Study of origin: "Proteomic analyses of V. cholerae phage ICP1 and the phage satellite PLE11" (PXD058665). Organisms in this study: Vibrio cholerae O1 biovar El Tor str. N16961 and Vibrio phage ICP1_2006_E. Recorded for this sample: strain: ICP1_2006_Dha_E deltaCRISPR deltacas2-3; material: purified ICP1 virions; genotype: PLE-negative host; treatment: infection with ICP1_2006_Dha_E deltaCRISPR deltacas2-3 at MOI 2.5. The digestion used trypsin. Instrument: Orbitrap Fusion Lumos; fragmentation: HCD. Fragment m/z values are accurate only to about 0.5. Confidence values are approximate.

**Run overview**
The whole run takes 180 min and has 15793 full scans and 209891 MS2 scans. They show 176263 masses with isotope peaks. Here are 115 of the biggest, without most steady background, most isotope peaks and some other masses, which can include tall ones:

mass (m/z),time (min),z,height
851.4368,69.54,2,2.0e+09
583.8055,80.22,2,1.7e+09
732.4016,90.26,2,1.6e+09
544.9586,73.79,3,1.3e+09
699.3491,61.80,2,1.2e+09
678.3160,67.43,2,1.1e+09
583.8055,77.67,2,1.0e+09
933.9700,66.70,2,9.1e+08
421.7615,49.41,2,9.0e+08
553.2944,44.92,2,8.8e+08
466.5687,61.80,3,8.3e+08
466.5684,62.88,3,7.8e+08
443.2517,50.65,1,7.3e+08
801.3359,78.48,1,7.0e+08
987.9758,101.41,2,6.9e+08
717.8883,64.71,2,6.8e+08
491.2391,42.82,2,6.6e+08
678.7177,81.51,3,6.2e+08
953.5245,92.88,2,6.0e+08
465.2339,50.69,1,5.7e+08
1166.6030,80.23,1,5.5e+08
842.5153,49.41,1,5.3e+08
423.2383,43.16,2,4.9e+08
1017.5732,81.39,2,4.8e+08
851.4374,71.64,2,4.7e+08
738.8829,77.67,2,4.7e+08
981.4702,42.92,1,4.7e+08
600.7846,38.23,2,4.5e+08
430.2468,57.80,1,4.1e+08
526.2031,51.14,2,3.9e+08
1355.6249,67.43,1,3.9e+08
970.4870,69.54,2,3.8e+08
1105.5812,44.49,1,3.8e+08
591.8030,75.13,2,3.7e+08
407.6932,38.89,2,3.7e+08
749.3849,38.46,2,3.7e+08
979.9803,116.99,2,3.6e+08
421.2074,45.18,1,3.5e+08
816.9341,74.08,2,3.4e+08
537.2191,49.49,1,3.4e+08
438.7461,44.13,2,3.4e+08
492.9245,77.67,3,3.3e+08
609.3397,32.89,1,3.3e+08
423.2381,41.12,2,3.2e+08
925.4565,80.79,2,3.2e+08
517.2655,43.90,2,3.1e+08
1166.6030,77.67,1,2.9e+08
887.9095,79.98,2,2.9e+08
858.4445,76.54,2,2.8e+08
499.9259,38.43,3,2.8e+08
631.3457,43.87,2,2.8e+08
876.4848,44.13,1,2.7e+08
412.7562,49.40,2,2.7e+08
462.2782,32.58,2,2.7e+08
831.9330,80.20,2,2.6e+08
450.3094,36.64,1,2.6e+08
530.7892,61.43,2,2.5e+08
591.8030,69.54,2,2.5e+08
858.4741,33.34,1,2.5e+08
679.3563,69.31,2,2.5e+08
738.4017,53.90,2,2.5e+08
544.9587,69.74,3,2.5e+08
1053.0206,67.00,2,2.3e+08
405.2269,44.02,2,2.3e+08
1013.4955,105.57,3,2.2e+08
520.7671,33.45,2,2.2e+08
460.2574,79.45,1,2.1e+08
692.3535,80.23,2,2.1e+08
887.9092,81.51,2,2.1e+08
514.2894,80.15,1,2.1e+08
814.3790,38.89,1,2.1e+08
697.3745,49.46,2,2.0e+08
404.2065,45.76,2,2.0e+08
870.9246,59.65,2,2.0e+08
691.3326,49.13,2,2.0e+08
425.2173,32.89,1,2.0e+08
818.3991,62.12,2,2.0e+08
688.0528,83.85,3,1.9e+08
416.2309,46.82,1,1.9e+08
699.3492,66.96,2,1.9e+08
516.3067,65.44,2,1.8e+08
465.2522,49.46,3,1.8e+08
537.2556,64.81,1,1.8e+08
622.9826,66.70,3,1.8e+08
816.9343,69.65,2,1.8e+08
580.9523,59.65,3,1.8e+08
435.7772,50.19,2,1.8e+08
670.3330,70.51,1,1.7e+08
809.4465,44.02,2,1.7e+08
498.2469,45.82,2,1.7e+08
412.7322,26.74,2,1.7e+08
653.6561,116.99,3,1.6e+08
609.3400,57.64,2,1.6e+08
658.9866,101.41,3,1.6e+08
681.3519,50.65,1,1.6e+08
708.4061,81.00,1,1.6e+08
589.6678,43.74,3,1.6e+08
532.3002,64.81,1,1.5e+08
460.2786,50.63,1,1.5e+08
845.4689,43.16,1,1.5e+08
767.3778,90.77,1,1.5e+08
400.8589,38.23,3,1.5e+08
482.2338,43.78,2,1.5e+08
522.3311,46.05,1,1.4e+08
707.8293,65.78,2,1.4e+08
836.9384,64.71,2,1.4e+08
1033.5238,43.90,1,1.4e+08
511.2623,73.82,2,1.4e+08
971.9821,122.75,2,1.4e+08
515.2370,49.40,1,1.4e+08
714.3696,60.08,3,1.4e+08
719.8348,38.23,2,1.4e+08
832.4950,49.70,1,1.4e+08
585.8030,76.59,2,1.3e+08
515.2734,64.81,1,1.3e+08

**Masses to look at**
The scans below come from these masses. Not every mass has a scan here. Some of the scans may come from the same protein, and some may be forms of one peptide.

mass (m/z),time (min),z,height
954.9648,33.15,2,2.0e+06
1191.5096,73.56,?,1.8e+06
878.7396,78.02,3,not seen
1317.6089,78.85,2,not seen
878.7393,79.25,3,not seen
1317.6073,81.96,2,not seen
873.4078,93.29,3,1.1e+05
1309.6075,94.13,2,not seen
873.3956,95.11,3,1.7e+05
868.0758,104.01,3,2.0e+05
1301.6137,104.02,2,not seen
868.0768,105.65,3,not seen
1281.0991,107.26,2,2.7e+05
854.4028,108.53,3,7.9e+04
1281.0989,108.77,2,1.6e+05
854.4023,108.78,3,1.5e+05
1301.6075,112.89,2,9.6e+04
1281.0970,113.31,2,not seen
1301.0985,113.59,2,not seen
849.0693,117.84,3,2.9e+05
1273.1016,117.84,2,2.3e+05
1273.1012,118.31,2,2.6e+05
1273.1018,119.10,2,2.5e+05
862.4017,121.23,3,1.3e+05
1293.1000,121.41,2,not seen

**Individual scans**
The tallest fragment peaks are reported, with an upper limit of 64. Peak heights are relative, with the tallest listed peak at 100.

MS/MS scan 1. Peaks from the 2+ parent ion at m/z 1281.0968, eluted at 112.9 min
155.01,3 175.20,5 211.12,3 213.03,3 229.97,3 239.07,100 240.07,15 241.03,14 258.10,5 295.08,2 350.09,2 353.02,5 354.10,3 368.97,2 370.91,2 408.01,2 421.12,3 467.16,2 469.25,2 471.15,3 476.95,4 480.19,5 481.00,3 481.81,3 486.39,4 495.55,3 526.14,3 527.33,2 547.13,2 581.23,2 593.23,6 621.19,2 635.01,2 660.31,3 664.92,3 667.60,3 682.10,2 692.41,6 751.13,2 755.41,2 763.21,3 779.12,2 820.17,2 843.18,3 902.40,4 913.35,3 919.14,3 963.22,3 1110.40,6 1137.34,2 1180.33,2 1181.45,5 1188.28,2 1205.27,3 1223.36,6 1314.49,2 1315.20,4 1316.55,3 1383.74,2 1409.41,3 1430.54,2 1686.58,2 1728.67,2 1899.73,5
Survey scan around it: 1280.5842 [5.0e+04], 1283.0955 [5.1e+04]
ID: QEIIDSM(ox)GENNGFTSMVVLCTTR
ID confidence: 90%
Protein: Putative major head protein (ORF122, F1D1E5, Vibrio phage ICP1)
Identified fragments: y1 at 175.20, a2 at 229.97, b3-H2O at 353.02, b4-NH3 at 467.16, y4 at 480.19, b5-H2O at 581.23, y5 at 593.23, y6 at 692.41, y10 at 1110.40, y12 at 1314.49, y16 at 1728.67

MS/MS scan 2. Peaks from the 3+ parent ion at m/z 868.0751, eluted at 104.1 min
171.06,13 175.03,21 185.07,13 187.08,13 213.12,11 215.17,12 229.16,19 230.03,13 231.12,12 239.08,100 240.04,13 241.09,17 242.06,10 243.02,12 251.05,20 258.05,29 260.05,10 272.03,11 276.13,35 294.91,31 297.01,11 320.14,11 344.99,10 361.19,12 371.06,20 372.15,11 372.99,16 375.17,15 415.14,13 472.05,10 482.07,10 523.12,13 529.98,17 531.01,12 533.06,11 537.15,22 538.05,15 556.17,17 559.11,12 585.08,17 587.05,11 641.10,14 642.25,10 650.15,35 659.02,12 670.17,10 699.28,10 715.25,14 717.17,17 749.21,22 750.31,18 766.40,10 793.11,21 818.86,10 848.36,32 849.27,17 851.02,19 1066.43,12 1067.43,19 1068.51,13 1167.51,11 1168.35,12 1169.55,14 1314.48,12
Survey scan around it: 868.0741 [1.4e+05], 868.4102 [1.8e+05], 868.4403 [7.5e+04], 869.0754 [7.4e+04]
ID: QEIIDSMGENNGFTSMVVLC(cam)TTR
ID confidence: 99%
Protein: Putative major head protein (ORF122, F1D1E5, Vibrio phage ICP1)
Identified fragments: y1 at 175.03, b2 at 258.05, y2 at 276.13, b3 at 371.06, y6++ at 375.17, y4 at 537.15, y5 at 650.15, y6 at 749.21, y7 at 848.36, y7 isotope at 849.27, y9 at 1066.43, y10 at 1167.51, y11 at 1314.48

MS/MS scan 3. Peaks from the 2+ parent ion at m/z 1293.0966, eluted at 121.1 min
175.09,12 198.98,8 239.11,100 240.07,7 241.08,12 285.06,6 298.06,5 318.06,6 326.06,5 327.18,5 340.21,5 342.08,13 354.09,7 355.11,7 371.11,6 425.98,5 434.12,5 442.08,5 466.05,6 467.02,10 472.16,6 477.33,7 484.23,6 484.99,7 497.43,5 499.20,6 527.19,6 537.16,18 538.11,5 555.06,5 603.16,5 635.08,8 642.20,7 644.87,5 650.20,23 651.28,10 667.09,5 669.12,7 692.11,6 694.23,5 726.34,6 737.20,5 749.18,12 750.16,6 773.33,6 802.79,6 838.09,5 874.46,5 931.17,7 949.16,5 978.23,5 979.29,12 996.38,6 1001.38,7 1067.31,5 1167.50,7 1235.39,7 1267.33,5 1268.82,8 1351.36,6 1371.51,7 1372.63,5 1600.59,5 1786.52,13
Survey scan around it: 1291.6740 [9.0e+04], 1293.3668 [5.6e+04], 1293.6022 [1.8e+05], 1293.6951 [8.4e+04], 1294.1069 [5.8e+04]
Relative to scan 2, this peptide measures about 17.02 Da lighter. The peaks in common include scan 2's y1, y4, y5, y6 and y10. Shifted by that mass: that scan's b2 to 241.08, b3 to 354.09.
ID: (pyro)-QEIIDSMGENNGFTSMVVLC(cam)TTR
ID confidence: 99%
Protein: Putative major head protein (ORF122, F1D1E5, Vibrio phage ICP1)
Identified fragments: y1 at 175.09, b2 at 241.08, a3 at 326.06, b3 at 354.09, b4 at 467.02, y4 at 537.16, y4 isotope at 538.11, y5 at 650.20, b6 at 669.12, y6 at 749.18, y6 isotope at 750.16, y8 at 979.29, y10 at 1167.50, y12 at 1371.51, y12 isotope at 1372.63

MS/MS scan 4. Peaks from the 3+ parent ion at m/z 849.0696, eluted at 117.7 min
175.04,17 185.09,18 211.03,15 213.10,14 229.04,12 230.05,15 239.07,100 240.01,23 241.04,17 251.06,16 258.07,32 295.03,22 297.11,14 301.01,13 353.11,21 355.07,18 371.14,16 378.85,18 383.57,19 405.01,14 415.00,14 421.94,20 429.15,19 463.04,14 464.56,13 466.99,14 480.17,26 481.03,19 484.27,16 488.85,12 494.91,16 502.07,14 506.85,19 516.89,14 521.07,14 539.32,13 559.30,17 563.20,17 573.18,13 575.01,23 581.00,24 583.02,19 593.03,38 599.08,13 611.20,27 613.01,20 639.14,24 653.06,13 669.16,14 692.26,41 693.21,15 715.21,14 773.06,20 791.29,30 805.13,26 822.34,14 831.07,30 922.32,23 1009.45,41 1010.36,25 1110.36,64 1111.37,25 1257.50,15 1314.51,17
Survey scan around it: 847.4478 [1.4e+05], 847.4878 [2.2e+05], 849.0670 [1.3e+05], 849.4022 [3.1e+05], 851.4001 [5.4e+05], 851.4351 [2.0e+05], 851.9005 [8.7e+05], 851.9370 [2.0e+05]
Against scan 2, this peptide measures about 57.02 Da lighter. Recurring here: scan 2's b2, b3 and y1. Shifted by that mass: scan 2's y4 to 480.17, y5 to 593.03, y6 to 692.26, y7 to 791.29, y9 to 1009.45.
ID: QEIIDSMGENNGFTSMVVLCTTR
ID confidence: 99%
Protein: Putative major head protein (ORF122, F1D1E5, Vibrio phage ICP1)
Identified fragments: y1 at 175.04, a2 at 230.05, b2 at 258.07, y5++ at 297.11, b3-H2O at 353.11, b3 at 371.14, y4-NH3 at 463.04, y4 at 480.17, b4 at 484.27, y5 at 593.03, b5 at 599.08, b6-NH3 at 669.16, y6 at 692.26, y6 isotope at 693.21, y13++ at 715.21, y7 at 791.29, y8 at 922.32, y9 at 1009.45, y9 isotope at 1010.36, y10 at 1110.36, y10 isotope at 1111.37, y11 at 1257.50, y12 at 1314.51

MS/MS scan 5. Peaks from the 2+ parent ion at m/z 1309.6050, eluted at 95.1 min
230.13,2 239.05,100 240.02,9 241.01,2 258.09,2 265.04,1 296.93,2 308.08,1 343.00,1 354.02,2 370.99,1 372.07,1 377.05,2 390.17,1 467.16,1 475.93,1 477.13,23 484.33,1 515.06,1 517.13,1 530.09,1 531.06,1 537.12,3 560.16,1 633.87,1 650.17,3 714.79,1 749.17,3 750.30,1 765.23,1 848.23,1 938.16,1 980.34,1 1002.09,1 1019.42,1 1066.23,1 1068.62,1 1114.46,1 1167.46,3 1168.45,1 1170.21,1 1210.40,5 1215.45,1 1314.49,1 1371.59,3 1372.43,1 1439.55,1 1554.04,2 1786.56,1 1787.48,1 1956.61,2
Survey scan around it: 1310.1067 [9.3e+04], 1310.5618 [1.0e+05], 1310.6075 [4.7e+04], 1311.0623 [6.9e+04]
Compared with scan 1, this peptide measures about 57.02 Da heavier. Shifted by that mass: scan 1's y4 to 537.12, y5 to 650.17, y6 to 749.17, y10 to 1167.46, y12 to 1371.59.
ID: QEIIDSM(ox)GENNGFTSMVVLC(cam)TTR
ID confidence: 99%
Protein: Putative major head protein (ORF122, F1D1E5, Vibrio phage ICP1)
Identified fragments: y3 at 377.05, b4-NH3 at 467.16, y4 at 537.12, y5 at 650.17, y6 at 749.17, y6 isotope at 750.30, y10 at 1167.46, y10 isotope at 1168.45, y12 at 1371.59, y12 isotope at 1372.43

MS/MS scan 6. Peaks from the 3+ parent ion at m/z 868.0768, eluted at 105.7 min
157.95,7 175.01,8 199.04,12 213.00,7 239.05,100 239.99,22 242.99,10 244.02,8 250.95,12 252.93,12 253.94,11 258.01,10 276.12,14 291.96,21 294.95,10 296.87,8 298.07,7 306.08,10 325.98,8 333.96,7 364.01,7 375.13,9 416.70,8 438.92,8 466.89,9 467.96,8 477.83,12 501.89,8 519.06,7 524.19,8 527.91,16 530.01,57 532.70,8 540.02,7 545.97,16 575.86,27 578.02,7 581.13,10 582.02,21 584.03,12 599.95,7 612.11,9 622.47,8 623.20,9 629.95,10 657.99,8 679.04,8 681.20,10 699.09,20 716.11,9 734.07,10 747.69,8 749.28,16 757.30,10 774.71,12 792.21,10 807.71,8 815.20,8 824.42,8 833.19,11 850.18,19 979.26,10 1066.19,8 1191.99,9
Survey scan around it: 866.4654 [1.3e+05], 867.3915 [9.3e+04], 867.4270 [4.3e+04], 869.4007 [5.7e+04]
Same precursor as scan 2, but 2 min later. Shared peaks include scan 2's b2, y1, y2, y6 and y6++.
ID: QEIIDSMGENNGFTSMVVLC(cam)TTR
ID confidence: 90%
Protein: Putative major head protein (ORF122, F1D1E5, Vibrio phage ICP1)
Identified fragments: y1-NH3 at 157.95, y1 at 175.01, b2 at 258.01, y2 at 276.12, y6++ at 375.13, y4-H2O at 519.06, b5-H2O at 581.13, y11++ at 657.99, y6 at 749.28, y8 at 979.26

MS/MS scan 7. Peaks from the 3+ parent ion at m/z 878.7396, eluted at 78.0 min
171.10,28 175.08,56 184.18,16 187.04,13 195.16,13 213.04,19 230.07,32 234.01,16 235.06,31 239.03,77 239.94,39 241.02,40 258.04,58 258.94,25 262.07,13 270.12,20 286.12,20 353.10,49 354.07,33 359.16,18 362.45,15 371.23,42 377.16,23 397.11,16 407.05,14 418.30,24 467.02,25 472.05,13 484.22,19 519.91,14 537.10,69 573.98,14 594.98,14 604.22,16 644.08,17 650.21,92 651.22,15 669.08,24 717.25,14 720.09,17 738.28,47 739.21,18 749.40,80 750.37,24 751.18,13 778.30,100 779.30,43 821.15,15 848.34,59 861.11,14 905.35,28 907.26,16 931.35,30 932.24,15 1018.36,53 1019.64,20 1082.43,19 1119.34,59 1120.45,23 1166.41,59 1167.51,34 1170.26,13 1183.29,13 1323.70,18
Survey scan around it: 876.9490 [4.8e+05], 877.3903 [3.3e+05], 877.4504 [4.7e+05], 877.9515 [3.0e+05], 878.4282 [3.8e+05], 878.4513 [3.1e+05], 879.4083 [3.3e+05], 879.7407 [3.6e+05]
Against scan 5, the neutral mass is about 16.00 Da heavier. Shared peaks include that scan's y3, y4, y5 and y6. Shifted by that mass: that scan's y10 to 1183.29.
ID: QEIIDSM(ox)GENNGFTSM(ox)VVLC(cam)TTR
ID confidence: 99%
Protein: Putative major head protein (ORF122, F1D1E5, Vibrio phage ICP1)
Identified fragments: y1 at 175.08, a2 at 230.07, b2-NH3 at 241.02, b2 at 258.04, b3-H2O at 353.10, y3-H2O at 359.16, b3 at 371.23, y3 at 377.16, b4 at 484.22, y4 at 537.10, y5 at 650.21, y5 isotope at 651.22, b13-H2O++ at 717.25, y6 at 749.40, y6 isotope at 750.37, y7 at 848.34, y18++ at 1018.36, y9 at 1082.43, y10 at 1183.29

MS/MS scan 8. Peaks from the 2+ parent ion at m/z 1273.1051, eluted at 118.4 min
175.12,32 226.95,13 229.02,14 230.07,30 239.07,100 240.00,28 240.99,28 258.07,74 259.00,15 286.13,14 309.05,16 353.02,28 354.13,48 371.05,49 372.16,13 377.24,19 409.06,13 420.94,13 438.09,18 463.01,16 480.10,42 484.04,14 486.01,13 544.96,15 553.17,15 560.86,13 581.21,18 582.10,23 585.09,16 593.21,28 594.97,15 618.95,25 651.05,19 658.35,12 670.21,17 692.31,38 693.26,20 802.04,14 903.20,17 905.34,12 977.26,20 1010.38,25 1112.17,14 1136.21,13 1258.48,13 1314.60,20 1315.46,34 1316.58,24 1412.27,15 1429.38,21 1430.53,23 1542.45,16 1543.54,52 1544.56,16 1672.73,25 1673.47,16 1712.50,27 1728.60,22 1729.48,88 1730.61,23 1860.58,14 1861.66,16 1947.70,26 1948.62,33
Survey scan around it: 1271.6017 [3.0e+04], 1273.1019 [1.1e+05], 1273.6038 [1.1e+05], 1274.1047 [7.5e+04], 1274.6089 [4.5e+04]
Same neutral mass as scan 4, in a different charge state. Shared peaks include scan 4's b2, b3, y1, y4, y5, y6 and y12.
ID: QEIIDSMGENNGFTSMVVLCTTR
ID confidence: 99%
Protein: Putative major head protein (ORF122, F1D1E5, Vibrio phage ICP1)
Identified fragments: y1 at 175.12, a2 at 230.07, b2-NH3 at 240.99, b2 at 258.07, b3-H2O at 353.02, b3-NH3 at 354.13, b3 at 371.05, b3 isotope at 372.16, y3 at 377.24, y4 at 480.10, b5-H2O at 581.21, b5-NH3 at 582.10, y5 at 593.21, y6 at 692.31, y6 isotope at 693.26, y8-NH3 at 905.34, y12 at 1314.60, y16 at 1728.60

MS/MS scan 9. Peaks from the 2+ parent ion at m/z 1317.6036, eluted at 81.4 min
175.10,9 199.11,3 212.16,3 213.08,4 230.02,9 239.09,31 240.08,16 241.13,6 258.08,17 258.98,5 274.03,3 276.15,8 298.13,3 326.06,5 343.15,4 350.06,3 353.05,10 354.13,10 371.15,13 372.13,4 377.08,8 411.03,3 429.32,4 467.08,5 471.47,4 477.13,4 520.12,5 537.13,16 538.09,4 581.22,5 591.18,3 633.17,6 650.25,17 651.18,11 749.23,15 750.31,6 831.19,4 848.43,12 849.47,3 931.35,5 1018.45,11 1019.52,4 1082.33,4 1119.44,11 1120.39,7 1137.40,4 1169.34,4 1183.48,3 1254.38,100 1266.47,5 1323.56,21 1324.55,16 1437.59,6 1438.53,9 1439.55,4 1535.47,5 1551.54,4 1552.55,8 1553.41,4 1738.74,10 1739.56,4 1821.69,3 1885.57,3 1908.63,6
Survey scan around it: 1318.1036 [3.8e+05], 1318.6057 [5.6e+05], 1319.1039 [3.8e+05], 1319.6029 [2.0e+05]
Same neutral mass as scan 7, in a different charge state, but 3 min later. Recurring here: that scan's y1, y3, y4, y5, y6, y7, y10 and y18++.
ID: QEIIDSM(ox)GENNGFTSM(ox)VVLC(cam)TTR
ID confidence: 99%
Protein: Putative major head protein (ORF122, F1D1E5, Vibrio phage ICP1)
Identified fragments: y1 at 175.10, a2 at 230.02, b2 at 258.08, y2 at 276.15, a3 at 343.15, b3-H2O at 353.05, b3-NH3 at 354.13, b3 at 371.15, b3 isotope at 372.13, y3 at 377.08, b4-NH3 at 467.08, y4-NH3 at 520.12, y4 at 537.13, y4 isotope at 538.09, b5-H2O at 581.22, y5-NH3 at 633.17, y5 at 650.25, y6 at 749.23, y6 isotope at 750.31, y7 at 848.43, y7 isotope at 849.47, y18++ at 1018.45, y10 at 1183.48, b14 at 1552.55, b14 isotope at 1553.41

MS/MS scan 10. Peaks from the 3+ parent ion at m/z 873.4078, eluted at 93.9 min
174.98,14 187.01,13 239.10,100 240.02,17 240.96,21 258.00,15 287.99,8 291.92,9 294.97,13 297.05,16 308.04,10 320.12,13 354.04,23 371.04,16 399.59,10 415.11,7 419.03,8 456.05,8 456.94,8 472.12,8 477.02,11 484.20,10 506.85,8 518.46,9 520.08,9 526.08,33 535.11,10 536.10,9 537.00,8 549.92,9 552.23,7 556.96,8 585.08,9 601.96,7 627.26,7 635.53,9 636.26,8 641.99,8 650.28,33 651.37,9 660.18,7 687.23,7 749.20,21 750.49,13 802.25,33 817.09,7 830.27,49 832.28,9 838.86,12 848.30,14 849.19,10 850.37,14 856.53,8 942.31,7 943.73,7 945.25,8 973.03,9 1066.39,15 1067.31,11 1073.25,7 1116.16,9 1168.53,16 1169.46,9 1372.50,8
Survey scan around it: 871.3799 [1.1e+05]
Against scan 9, this peptide measures about 15.99 Da lighter. The peaks in common include that scan's b2, b3, y1, y5, y6 and y7.
ID: QEIIDSM(ox)GENNGFTSMVVLC(cam)TTR
ID confidence: 75%
Other contenders: QEIIDSMGENNGFTSM(ox)VVLC(cam)TTR - 15%
These differ only in where the modification sits.
Protein: Putative major head protein (ORF122, F1D1E5, Vibrio phage ICP1)
Identified fragments, assuming the first: y1 at 174.98, b2-NH3 at 240.96, b2 at 258.00, b3-NH3 at 354.04, b3 at 371.04, b4 at 484.20, y4-NH3 at 520.08, y5 at 650.28, y5 isotope at 651.37, y6 at 749.20, y7-H2O at 830.27, y7 at 848.30, y9 at 1066.39, y9 isotope at 1067.31

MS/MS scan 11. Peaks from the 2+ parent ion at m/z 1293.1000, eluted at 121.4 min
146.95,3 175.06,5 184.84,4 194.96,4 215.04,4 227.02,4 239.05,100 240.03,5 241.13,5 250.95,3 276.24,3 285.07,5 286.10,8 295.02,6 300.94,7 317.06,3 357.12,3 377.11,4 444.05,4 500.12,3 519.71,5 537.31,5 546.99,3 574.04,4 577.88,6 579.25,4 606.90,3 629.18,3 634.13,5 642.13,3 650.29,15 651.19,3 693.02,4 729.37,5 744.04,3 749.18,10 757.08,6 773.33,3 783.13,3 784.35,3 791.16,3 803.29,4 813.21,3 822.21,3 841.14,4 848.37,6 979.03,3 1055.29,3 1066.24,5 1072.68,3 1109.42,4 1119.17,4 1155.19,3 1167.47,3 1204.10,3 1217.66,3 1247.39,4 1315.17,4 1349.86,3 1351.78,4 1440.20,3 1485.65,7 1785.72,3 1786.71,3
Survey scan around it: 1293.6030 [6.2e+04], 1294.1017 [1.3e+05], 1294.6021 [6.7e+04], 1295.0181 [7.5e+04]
The same precursor as scan 3 and at about the same time. The peaks in common include that scan's b2, y1, y4, y5, y6 and y10.
ID: (pyro)-QEIIDSMGENNGFTSMVVLC(cam)TTR
ID confidence: 99%
Protein: Putative major head protein (ORF122, F1D1E5, Vibrio phage ICP1)
Identified fragments: y1 at 175.06, b2 at 241.13, y2 at 276.24, y3 at 377.11, y4 at 537.31, y5 at 650.29, y6 at 749.18, y7 at 848.37, y10 at 1167.47, y13 at 1485.65, y16 at 1785.72, y16 isotope at 1786.71

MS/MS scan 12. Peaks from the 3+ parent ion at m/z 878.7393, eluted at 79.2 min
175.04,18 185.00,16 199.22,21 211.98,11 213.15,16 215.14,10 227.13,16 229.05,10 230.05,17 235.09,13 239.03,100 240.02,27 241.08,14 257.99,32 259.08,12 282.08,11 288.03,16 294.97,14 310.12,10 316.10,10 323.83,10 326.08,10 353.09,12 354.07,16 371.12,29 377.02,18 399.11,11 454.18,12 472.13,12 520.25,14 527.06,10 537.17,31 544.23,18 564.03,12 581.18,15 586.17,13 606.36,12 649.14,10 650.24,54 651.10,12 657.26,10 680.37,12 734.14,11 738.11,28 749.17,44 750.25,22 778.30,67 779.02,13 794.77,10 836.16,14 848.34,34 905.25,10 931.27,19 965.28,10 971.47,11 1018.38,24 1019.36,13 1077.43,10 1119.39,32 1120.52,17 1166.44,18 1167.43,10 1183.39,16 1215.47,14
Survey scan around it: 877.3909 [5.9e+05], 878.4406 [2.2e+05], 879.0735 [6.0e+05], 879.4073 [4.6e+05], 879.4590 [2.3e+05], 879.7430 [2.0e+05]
Same precursor as scan 7. Recurring here: scan 7's y1, y3, y4, y5, y6, y7, y10 and y18++.
ID: QEIIDSM(ox)GENNGFTSM(ox)VVLC(cam)TTR
ID confidence: 99%
Protein: Putative major head protein (ORF122, F1D1E5, Vibrio phage ICP1)
Identified fragments: y1 at 175.04, a2 at 230.05, b2 at 257.99, b3-H2O at 353.09, b3-NH3 at 354.07, b3 at 371.12, y3 at 377.02, y4 at 537.17, b5-H2O at 581.18, y5 at 650.24, y5 isotope at 651.10, y6 at 749.17, y6 isotope at 750.25, y7 at 848.34, y18++ at 1018.38, y10-NH3 at 1166.44, y10-NH3 isotope at 1167.43, y10 at 1183.39

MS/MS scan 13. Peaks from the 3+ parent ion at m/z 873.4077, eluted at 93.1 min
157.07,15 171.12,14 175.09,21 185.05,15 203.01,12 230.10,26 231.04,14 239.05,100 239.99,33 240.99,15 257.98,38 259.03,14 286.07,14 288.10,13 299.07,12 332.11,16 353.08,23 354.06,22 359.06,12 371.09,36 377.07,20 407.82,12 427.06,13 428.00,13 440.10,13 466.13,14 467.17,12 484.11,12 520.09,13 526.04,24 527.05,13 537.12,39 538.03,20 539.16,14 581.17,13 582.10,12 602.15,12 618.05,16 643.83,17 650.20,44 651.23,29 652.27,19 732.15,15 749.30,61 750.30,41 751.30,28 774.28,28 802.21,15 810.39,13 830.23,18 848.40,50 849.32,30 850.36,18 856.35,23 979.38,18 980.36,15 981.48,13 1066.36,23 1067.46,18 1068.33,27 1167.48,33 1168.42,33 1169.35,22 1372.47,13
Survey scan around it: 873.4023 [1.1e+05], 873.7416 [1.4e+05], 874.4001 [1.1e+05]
Same neutral mass as scan 5, in a different charge state, but 2 min earlier. Recurring here: scan 5's y3, y4, y5, y6 and y10.
ID: QEIIDSM(ox)GENNGFTSMVVLC(cam)TTR
ID confidence: 95%
Protein: Putative major head protein (ORF122, F1D1E5, Vibrio phage ICP1)
Identified fragments: y1-H2O at 157.07, y1 at 175.09, a2 at 230.10, b2 at 257.98, b3-H2O at 353.08, b3 at 371.09, y3 at 377.07, b4-H2O at 466.13, b4 at 484.11, y4-NH3 at 520.09, y4 at 537.12, b5-H2O at 581.17, b12-H2O++ at 643.83, y5 at 650.20, y6 at 749.30, y7 at 848.40, y7 isotope at 849.32, y8 at 979.38, y8 isotope at 980.36, y9 at 1066.36, y9 isotope at 1067.46, y19++ at 1068.33, y10 at 1167.48

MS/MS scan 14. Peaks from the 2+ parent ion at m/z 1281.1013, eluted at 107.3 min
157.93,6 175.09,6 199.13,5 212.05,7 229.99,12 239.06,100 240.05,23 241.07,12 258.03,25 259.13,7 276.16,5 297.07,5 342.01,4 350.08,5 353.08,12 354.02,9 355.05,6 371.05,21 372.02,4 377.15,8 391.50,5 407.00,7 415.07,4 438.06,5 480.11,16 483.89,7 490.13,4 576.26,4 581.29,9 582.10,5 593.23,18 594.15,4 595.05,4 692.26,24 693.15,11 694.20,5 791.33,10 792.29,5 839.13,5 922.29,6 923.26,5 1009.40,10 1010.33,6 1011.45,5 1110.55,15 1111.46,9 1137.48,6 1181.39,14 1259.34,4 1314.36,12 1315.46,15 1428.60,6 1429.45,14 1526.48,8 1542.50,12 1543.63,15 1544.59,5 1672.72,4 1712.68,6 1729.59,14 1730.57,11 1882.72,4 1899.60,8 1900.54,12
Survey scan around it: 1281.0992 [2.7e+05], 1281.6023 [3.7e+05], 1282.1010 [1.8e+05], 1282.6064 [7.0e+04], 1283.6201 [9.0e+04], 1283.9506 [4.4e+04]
Same precursor as scan 1, but 6 min earlier. The peaks in common include scan 1's y1, y4, y5, y6, y10 and y12.
ID: QEIIDSM(ox)GENNGFTSMVVLCTTR
ID confidence: 99%
Protein: Putative major head protein (ORF122, F1D1E5, Vibrio phage ICP1)
Identified fragments: y1-NH3 at 157.93, y1 at 175.09, a2 at 229.99, b2 at 258.03, y2 at 276.16, b3-H2O at 353.08, b3 at 371.05, b3 isotope at 372.02, y3 at 377.15, y4 at 480.11, y5-NH3 at 576.26, b5-H2O at 581.29, y5 at 593.23, y5 isotope at 594.15, y6 at 692.26, y6 isotope at 693.15, y7 at 791.33, y7 isotope at 792.29, y8 at 922.29, y9 at 1009.40, y9 isotope at 1010.33, y10 at 1110.55, y10 isotope at 1111.46, y12 at 1314.36, y13 at 1428.60, y14 at 1542.50

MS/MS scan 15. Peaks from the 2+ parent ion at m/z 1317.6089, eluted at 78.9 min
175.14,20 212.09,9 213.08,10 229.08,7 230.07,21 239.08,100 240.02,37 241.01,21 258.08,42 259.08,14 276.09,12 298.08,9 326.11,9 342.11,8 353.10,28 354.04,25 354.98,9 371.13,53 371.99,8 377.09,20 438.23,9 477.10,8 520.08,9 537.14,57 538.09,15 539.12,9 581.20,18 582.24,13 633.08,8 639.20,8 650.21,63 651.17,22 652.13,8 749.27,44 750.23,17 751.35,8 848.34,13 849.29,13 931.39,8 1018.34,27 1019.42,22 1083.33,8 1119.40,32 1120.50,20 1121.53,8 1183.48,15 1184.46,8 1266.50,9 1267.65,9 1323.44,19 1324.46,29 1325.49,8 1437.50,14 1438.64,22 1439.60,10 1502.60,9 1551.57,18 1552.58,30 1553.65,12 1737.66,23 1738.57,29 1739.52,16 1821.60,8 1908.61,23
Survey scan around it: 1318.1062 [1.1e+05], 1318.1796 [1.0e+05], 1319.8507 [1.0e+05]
The same neutral mass as scan 7, in a different charge state. Recurring here: that scan's y1, y3, y4, y5, y6, y7, y10 and y18++.
ID: QEIIDSM(ox)GENNGFTSM(ox)VVLC(cam)TTR
ID confidence: 99%
Protein: Putative major head protein (ORF122, F1D1E5, Vibrio phage ICP1)
Identified fragments: y1 at 175.14, a2 at 230.07, b2 at 258.08, y2 at 276.09, b3-H2O at 353.10, b3 at 371.13, b3 isotope at 371.99, y3 at 377.09, y4-NH3 at 520.08, y4 at 537.14, y4 isotope at 538.09, b5-H2O at 581.20, y5 at 650.21, y5 isotope at 651.17, y6 at 749.27, y6 isotope at 750.23, y7 at 848.34, y18++ at 1018.34, y10 at 1183.48, y10 isotope at 1184.46, b14 at 1552.58, b14 isotope at 1553.65

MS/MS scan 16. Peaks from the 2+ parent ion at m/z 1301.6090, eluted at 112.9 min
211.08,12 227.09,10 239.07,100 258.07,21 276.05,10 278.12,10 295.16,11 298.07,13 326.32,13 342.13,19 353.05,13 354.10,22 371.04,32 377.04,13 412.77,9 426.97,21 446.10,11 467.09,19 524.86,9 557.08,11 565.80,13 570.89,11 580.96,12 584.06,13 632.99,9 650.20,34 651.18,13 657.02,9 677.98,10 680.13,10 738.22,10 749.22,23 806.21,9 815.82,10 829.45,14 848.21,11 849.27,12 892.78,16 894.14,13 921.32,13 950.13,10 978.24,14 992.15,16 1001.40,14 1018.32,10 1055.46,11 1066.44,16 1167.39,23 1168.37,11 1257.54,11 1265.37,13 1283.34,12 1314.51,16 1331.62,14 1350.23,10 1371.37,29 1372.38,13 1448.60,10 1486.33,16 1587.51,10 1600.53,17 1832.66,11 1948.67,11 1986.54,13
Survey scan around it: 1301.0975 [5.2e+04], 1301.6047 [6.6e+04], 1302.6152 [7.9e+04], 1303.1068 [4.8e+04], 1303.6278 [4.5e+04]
The same neutral mass as scan 2, in a different charge state, but 9 min later. Recurring here: scan 2's b3, y2, y5, y6, y7, y9, y10 and y11.
ID: QEIIDSMGENNGFTSMVVLC(cam)TTR
ID confidence: 99%
Protein: Putative major head protein (ORF122, F1D1E5, Vibrio phage ICP1)
Identified fragments: b2 or y2-H2O at 258.07, y2 at 276.05, b3-H2O at 353.05, b3-NH3 at 354.10, b3 at 371.04, y3 at 377.04, b4-NH3 at 467.09, y5 at 650.20, y5 isotope at 651.18, y6 at 749.22, y7 at 848.21, y9 at 1066.44, y10 at 1167.39, y10 isotope at 1168.37, y11 at 1314.51

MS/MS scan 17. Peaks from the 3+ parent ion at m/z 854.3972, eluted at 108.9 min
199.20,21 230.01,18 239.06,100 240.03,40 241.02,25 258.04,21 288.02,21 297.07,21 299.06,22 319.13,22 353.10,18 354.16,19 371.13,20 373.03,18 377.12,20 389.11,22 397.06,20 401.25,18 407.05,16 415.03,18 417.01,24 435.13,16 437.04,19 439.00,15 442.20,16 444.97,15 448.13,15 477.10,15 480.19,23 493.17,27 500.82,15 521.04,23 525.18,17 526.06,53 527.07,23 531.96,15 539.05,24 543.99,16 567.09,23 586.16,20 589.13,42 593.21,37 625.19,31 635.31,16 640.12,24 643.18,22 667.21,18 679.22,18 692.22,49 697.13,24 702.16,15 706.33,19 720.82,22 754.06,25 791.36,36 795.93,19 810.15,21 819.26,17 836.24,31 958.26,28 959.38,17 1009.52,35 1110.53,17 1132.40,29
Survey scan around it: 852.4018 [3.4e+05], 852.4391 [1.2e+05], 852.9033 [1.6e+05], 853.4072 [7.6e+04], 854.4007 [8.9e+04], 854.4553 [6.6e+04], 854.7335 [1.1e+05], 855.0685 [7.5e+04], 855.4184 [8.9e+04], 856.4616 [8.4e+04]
Same neutral mass as scan 1, in a different charge state, but 4 min earlier. Recurring here: that scan's y4, y5, y6 and y10.
ID: QEIIDSM(ox)GENNGFTSMVVLCTTR
ID confidence: 90%
Protein: Putative major head protein (ORF122, F1D1E5, Vibrio phage ICP1)
Identified fragments: a2 at 230.01, b2 at 258.04, y5++ at 297.07, b3-H2O at 353.10, b3 at 371.13, y3 at 377.12, y4 at 480.19, y5 at 593.21, y6 at 692.22, y7 at 791.36, y15++ at 836.24, y9 at 1009.52, y10 at 1110.53

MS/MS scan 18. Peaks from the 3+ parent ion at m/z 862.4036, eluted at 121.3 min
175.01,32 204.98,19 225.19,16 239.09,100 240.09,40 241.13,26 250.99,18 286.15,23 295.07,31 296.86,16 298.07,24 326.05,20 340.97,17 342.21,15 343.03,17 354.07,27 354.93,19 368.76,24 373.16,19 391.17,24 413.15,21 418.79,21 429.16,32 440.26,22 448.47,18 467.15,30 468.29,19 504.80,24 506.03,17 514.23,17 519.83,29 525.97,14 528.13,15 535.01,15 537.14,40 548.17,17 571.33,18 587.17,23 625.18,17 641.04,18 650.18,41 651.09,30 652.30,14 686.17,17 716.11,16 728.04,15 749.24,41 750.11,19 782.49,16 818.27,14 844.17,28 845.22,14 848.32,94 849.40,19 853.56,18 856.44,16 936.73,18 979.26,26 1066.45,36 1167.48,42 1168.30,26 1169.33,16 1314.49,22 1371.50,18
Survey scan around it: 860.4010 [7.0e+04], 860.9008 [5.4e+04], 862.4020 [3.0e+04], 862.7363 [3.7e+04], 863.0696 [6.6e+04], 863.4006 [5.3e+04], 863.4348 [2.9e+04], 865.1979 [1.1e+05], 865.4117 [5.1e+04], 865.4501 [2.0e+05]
Same neutral mass as scan 11, in a different charge state and at about the same time. Recurring here: that scan's y1, y4, y5, y6, y7 and y10.
ID: (pyro)-QEIIDSMGENNGFTSMVVLC(cam)TTR
ID confidence: 99%
Protein: Putative major head protein (ORF122, F1D1E5, Vibrio phage ICP1)
Identified fragments: y1 at 175.01, a3 at 326.05, b3 at 354.07, b8++ at 429.16, b4 at 467.15, y4 at 537.14, y5 at 650.18, y12++ at 686.17, y6 at 749.24, y6 isotope at 750.11, y7 at 848.32, y7 isotope at 849.40, y8 at 979.26, y9 at 1066.45, y10 at 1167.48, y10 isotope at 1168.30, y11 at 1314.49, y12 at 1371.50

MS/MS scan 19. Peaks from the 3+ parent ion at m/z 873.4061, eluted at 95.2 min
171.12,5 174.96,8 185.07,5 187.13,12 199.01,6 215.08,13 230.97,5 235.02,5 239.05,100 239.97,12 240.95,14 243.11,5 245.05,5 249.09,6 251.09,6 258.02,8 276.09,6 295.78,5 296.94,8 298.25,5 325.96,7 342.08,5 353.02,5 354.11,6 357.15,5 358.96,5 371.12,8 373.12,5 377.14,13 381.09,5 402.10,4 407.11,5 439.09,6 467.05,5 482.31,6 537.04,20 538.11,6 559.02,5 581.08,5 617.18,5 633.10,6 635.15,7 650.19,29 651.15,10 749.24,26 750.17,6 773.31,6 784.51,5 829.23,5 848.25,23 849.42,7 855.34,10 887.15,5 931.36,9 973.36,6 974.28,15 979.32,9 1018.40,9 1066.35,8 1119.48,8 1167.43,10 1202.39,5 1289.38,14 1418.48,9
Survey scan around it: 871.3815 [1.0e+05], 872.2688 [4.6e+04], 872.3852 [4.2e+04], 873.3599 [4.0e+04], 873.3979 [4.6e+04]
Same neutral mass as scan 5, in a different charge state and at about the same time. Shared peaks include scan 5's y3, y4, y5, y6 and y10.
ID: QEIIDSM(ox)GENNGFTSMVVLC(cam)TTR
ID confidence: 95%
Protein: Putative major head protein (ORF122, F1D1E5, Vibrio phage ICP1)
Identified fragments: y1 at 174.96, b2-NH3 at 240.95, y2 at 276.09, b3-H2O at 353.02, b3-NH3 at 354.11, y3-H2O at 358.96, b3 at 371.12, y3 at 377.14, b4-NH3 at 467.05, y4 at 537.04, y4 isotope at 538.11, b5-H2O at 581.08, y5 at 650.19, y5 isotope at 651.15, y6 at 749.24, y6 isotope at 750.17, y7 at 848.25, y7 isotope at 849.42, y8 at 979.32, y9 at 1066.35, y10 at 1167.43

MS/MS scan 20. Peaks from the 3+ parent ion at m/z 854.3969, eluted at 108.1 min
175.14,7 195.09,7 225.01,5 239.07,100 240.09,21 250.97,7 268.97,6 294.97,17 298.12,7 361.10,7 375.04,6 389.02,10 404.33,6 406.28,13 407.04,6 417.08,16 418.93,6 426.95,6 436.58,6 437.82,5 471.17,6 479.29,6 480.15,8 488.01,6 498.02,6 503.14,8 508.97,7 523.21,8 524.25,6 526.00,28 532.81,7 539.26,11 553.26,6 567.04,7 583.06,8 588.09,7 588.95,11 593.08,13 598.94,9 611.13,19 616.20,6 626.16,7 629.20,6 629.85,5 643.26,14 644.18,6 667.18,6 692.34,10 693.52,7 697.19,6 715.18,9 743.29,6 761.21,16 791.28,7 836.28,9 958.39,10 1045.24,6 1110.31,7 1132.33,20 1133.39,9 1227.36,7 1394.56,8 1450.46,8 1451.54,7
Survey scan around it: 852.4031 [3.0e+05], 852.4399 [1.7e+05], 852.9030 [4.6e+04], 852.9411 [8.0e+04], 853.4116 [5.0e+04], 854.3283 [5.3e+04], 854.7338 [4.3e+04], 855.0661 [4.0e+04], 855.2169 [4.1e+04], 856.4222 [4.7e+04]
The same precursor as scan 17. Shared peaks include that scan's y4, y5, y6, y7 and y15++.
ID: QEIIDSM(ox)GENNGFTSMVVLCTTR
ID confidence: 70%
Protein: Putative major head protein (ORF122, F1D1E5, Vibrio phage ICP1), if the peptide is right
Identified fragments: y1 at 175.14, b7++ at 417.08, y4 at 480.15, y5 at 593.08, y11++ at 629.20, y6 at 692.34, y13++ at 715.18, y7 at 791.28, y15++ at 836.28, b13 at 1451.54

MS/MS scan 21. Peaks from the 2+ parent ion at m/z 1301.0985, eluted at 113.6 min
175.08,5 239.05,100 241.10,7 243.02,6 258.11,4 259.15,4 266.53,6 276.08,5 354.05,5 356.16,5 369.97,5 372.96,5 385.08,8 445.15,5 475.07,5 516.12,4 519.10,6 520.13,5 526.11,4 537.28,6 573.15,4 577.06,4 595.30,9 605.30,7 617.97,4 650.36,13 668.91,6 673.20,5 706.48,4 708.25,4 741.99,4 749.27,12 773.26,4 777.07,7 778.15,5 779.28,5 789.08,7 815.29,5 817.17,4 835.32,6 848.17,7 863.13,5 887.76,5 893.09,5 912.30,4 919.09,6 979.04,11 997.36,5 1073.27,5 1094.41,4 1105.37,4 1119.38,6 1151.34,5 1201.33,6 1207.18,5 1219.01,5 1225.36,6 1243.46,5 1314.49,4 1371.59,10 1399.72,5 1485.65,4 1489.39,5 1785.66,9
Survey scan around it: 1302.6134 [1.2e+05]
Compared with scan 18, this peptide measures about 15.99 Da heavier. Recurring here: scan 18's y1, y4, y5, y6, y7, y8, y11 and y12.
ID: (pyro)-QEIIDSM(ox)GENNGFTSMVVLC(cam)TTR
ID confidence: 99%
Protein: Putative major head protein (ORF122, F1D1E5, Vibrio phage ICP1)
Identified fragments: y1 at 175.08, b2 at 241.10, y2-H2O at 258.11, y2 at 276.08, b3 at 354.05, y4-H2O at 519.10, y4 at 537.28, y5 at 650.36, y6 at 749.27, y7 at 848.17, y8 at 979.04, y11 at 1314.49, y12 at 1371.59, y13 at 1485.65, y16 at 1785.66

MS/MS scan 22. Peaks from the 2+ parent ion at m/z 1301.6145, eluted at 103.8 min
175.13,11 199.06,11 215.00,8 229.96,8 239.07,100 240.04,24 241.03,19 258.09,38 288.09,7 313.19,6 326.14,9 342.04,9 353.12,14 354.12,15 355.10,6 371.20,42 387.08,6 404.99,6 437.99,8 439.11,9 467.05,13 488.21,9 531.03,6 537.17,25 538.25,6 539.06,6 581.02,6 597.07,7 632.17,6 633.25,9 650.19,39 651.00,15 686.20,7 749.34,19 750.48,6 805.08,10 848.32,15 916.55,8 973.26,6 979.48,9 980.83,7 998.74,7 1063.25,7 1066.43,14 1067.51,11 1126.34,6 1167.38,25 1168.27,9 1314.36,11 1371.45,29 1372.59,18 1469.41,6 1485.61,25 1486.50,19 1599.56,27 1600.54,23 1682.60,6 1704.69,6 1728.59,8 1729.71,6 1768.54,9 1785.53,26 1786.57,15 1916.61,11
Same neutral mass as scan 6, in a different charge state, but 2 min earlier. Recurring here: scan 6's b2, y1, y6 and y8.
ID: QEIIDSMGENNGFTSMVVLC(cam)TTR
ID confidence: 99%
Protein: Putative major head protein (ORF122, F1D1E5, Vibrio phage ICP1)
Identified fragments: y1 at 175.13, a2 at 229.96, b2 at 258.09, b3-H2O at 353.12, b3-NH3 at 354.12, b3 at 371.20, b4-NH3 at 467.05, y4 at 537.17, y4 isotope at 538.25, b5-H2O at 581.02, y5-H2O at 632.17, y5-NH3 at 633.25, y5 at 650.19, y5 isotope at 651.00, b6 at 686.20, y6 at 749.34, y6 isotope at 750.48, y7 at 848.32, y8 at 979.48, y9 at 1066.43, y9 isotope at 1067.51, y10 at 1167.38, y10 isotope at 1168.27, y11 at 1314.36, y12 at 1371.45, y12 isotope at 1372.59, y13 at 1485.61, y13 isotope at 1486.50, y14 at 1599.56, y14 isotope at 1600.54, y15 at 1728.59, y15 isotope at 1729.71, y16-NH3 at 1768.54, y16 at 1785.53, y16 isotope at 1786.57, y17 at 1916.61

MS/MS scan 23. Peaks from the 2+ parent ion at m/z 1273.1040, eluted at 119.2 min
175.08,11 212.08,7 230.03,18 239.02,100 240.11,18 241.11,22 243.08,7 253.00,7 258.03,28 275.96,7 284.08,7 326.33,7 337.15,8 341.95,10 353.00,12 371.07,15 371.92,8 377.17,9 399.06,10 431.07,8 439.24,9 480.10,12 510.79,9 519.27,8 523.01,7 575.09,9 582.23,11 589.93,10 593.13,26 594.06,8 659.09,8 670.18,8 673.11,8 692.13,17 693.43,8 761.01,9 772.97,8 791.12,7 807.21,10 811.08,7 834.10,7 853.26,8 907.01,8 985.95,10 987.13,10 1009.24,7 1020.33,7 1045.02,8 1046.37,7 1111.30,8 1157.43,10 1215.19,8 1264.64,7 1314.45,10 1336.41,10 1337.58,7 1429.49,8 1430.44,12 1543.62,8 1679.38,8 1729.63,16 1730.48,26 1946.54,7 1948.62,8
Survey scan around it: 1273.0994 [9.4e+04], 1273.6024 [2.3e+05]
The same precursor as scan 8. Recurring here: scan 8's b2, b3, y1, y3, y4, y5, y6 and y12.
ID: QEIIDSMGENNGFTSMVVLCTTR
ID confidence: 99%
Protein: Putative major head protein (ORF122, F1D1E5, Vibrio phage ICP1)
Identified fragments: y1 at 175.08, a2 at 230.03, b2-NH3 at 241.11, b2 at 258.03, y2 at 275.96, b3-H2O at 353.00, b3 at 371.07, y3 at 377.17, y4 at 480.10, y5-H2O at 575.09, b5-NH3 at 582.23, y5 at 593.13, y5 isotope at 594.06, y6 at 692.13, y7 at 791.12, y9 at 1009.24, y12 at 1314.45

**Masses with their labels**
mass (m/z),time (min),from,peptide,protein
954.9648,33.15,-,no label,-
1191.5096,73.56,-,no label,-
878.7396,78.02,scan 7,QEIIDSM(ox)GENNGFTSM(ox)VVLC(cam)TTR,ORF122
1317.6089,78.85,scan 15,QEIIDSM(ox)GENNGFTSM(ox)VVLC(cam)TTR,ORF122
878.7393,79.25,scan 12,QEIIDSM(ox)GENNGFTSM(ox)VVLC(cam)TTR,ORF122
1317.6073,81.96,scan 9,QEIIDSM(ox)GENNGFTSM(ox)VVLC(cam)TTR,ORF122
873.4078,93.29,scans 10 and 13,QEIIDSM(ox)GENNGFTSMVVLC(cam)TTR,ORF122
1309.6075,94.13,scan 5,QEIIDSM(ox)GENNGFTSMVVLC(cam)TTR,ORF122
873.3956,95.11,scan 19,QEIIDSM(ox)GENNGFTSMVVLC(cam)TTR,ORF122
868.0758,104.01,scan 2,QEIIDSMGENNGFTSMVVLC(cam)TTR,ORF122
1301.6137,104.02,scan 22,QEIIDSMGENNGFTSMVVLC(cam)TTR,ORF122
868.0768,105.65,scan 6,QEIIDSMGENNGFTSMVVLC(cam)TTR,ORF122
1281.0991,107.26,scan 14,QEIIDSM(ox)GENNGFTSMVVLCTTR,ORF122
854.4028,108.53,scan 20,QEIIDSM(ox)GENNGFTSMVVLCTTR (uncertain),"ORF122, if the peptide is right"
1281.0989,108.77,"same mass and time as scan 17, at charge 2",QEIIDSM(ox)GENNGFTSMVVLCTTR,ORF122
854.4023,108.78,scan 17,QEIIDSM(ox)GENNGFTSMVVLCTTR,ORF122
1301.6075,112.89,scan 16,QEIIDSMGENNGFTSMVVLC(cam)TTR,ORF122
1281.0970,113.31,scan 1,QEIIDSM(ox)GENNGFTSMVVLCTTR,ORF122
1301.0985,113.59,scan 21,(pyro)-QEIIDSM(ox)GENNGFTSMVVLC(cam)TTR,ORF122
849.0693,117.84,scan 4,QEIIDSMGENNGFTSMVVLCTTR,ORF122
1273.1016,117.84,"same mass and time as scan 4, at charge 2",QEIIDSMGENNGFTSMVVLCTTR,ORF122
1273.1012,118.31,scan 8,QEIIDSMGENNGFTSMVVLCTTR,ORF122
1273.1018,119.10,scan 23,QEIIDSMGENNGFTSMVVLCTTR,ORF122
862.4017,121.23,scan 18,(pyro)-QEIIDSMGENNGFTSMVVLC(cam)TTR,ORF122
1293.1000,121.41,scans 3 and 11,(pyro)-QEIIDSMGENNGFTSMVVLC(cam)TTR,ORF122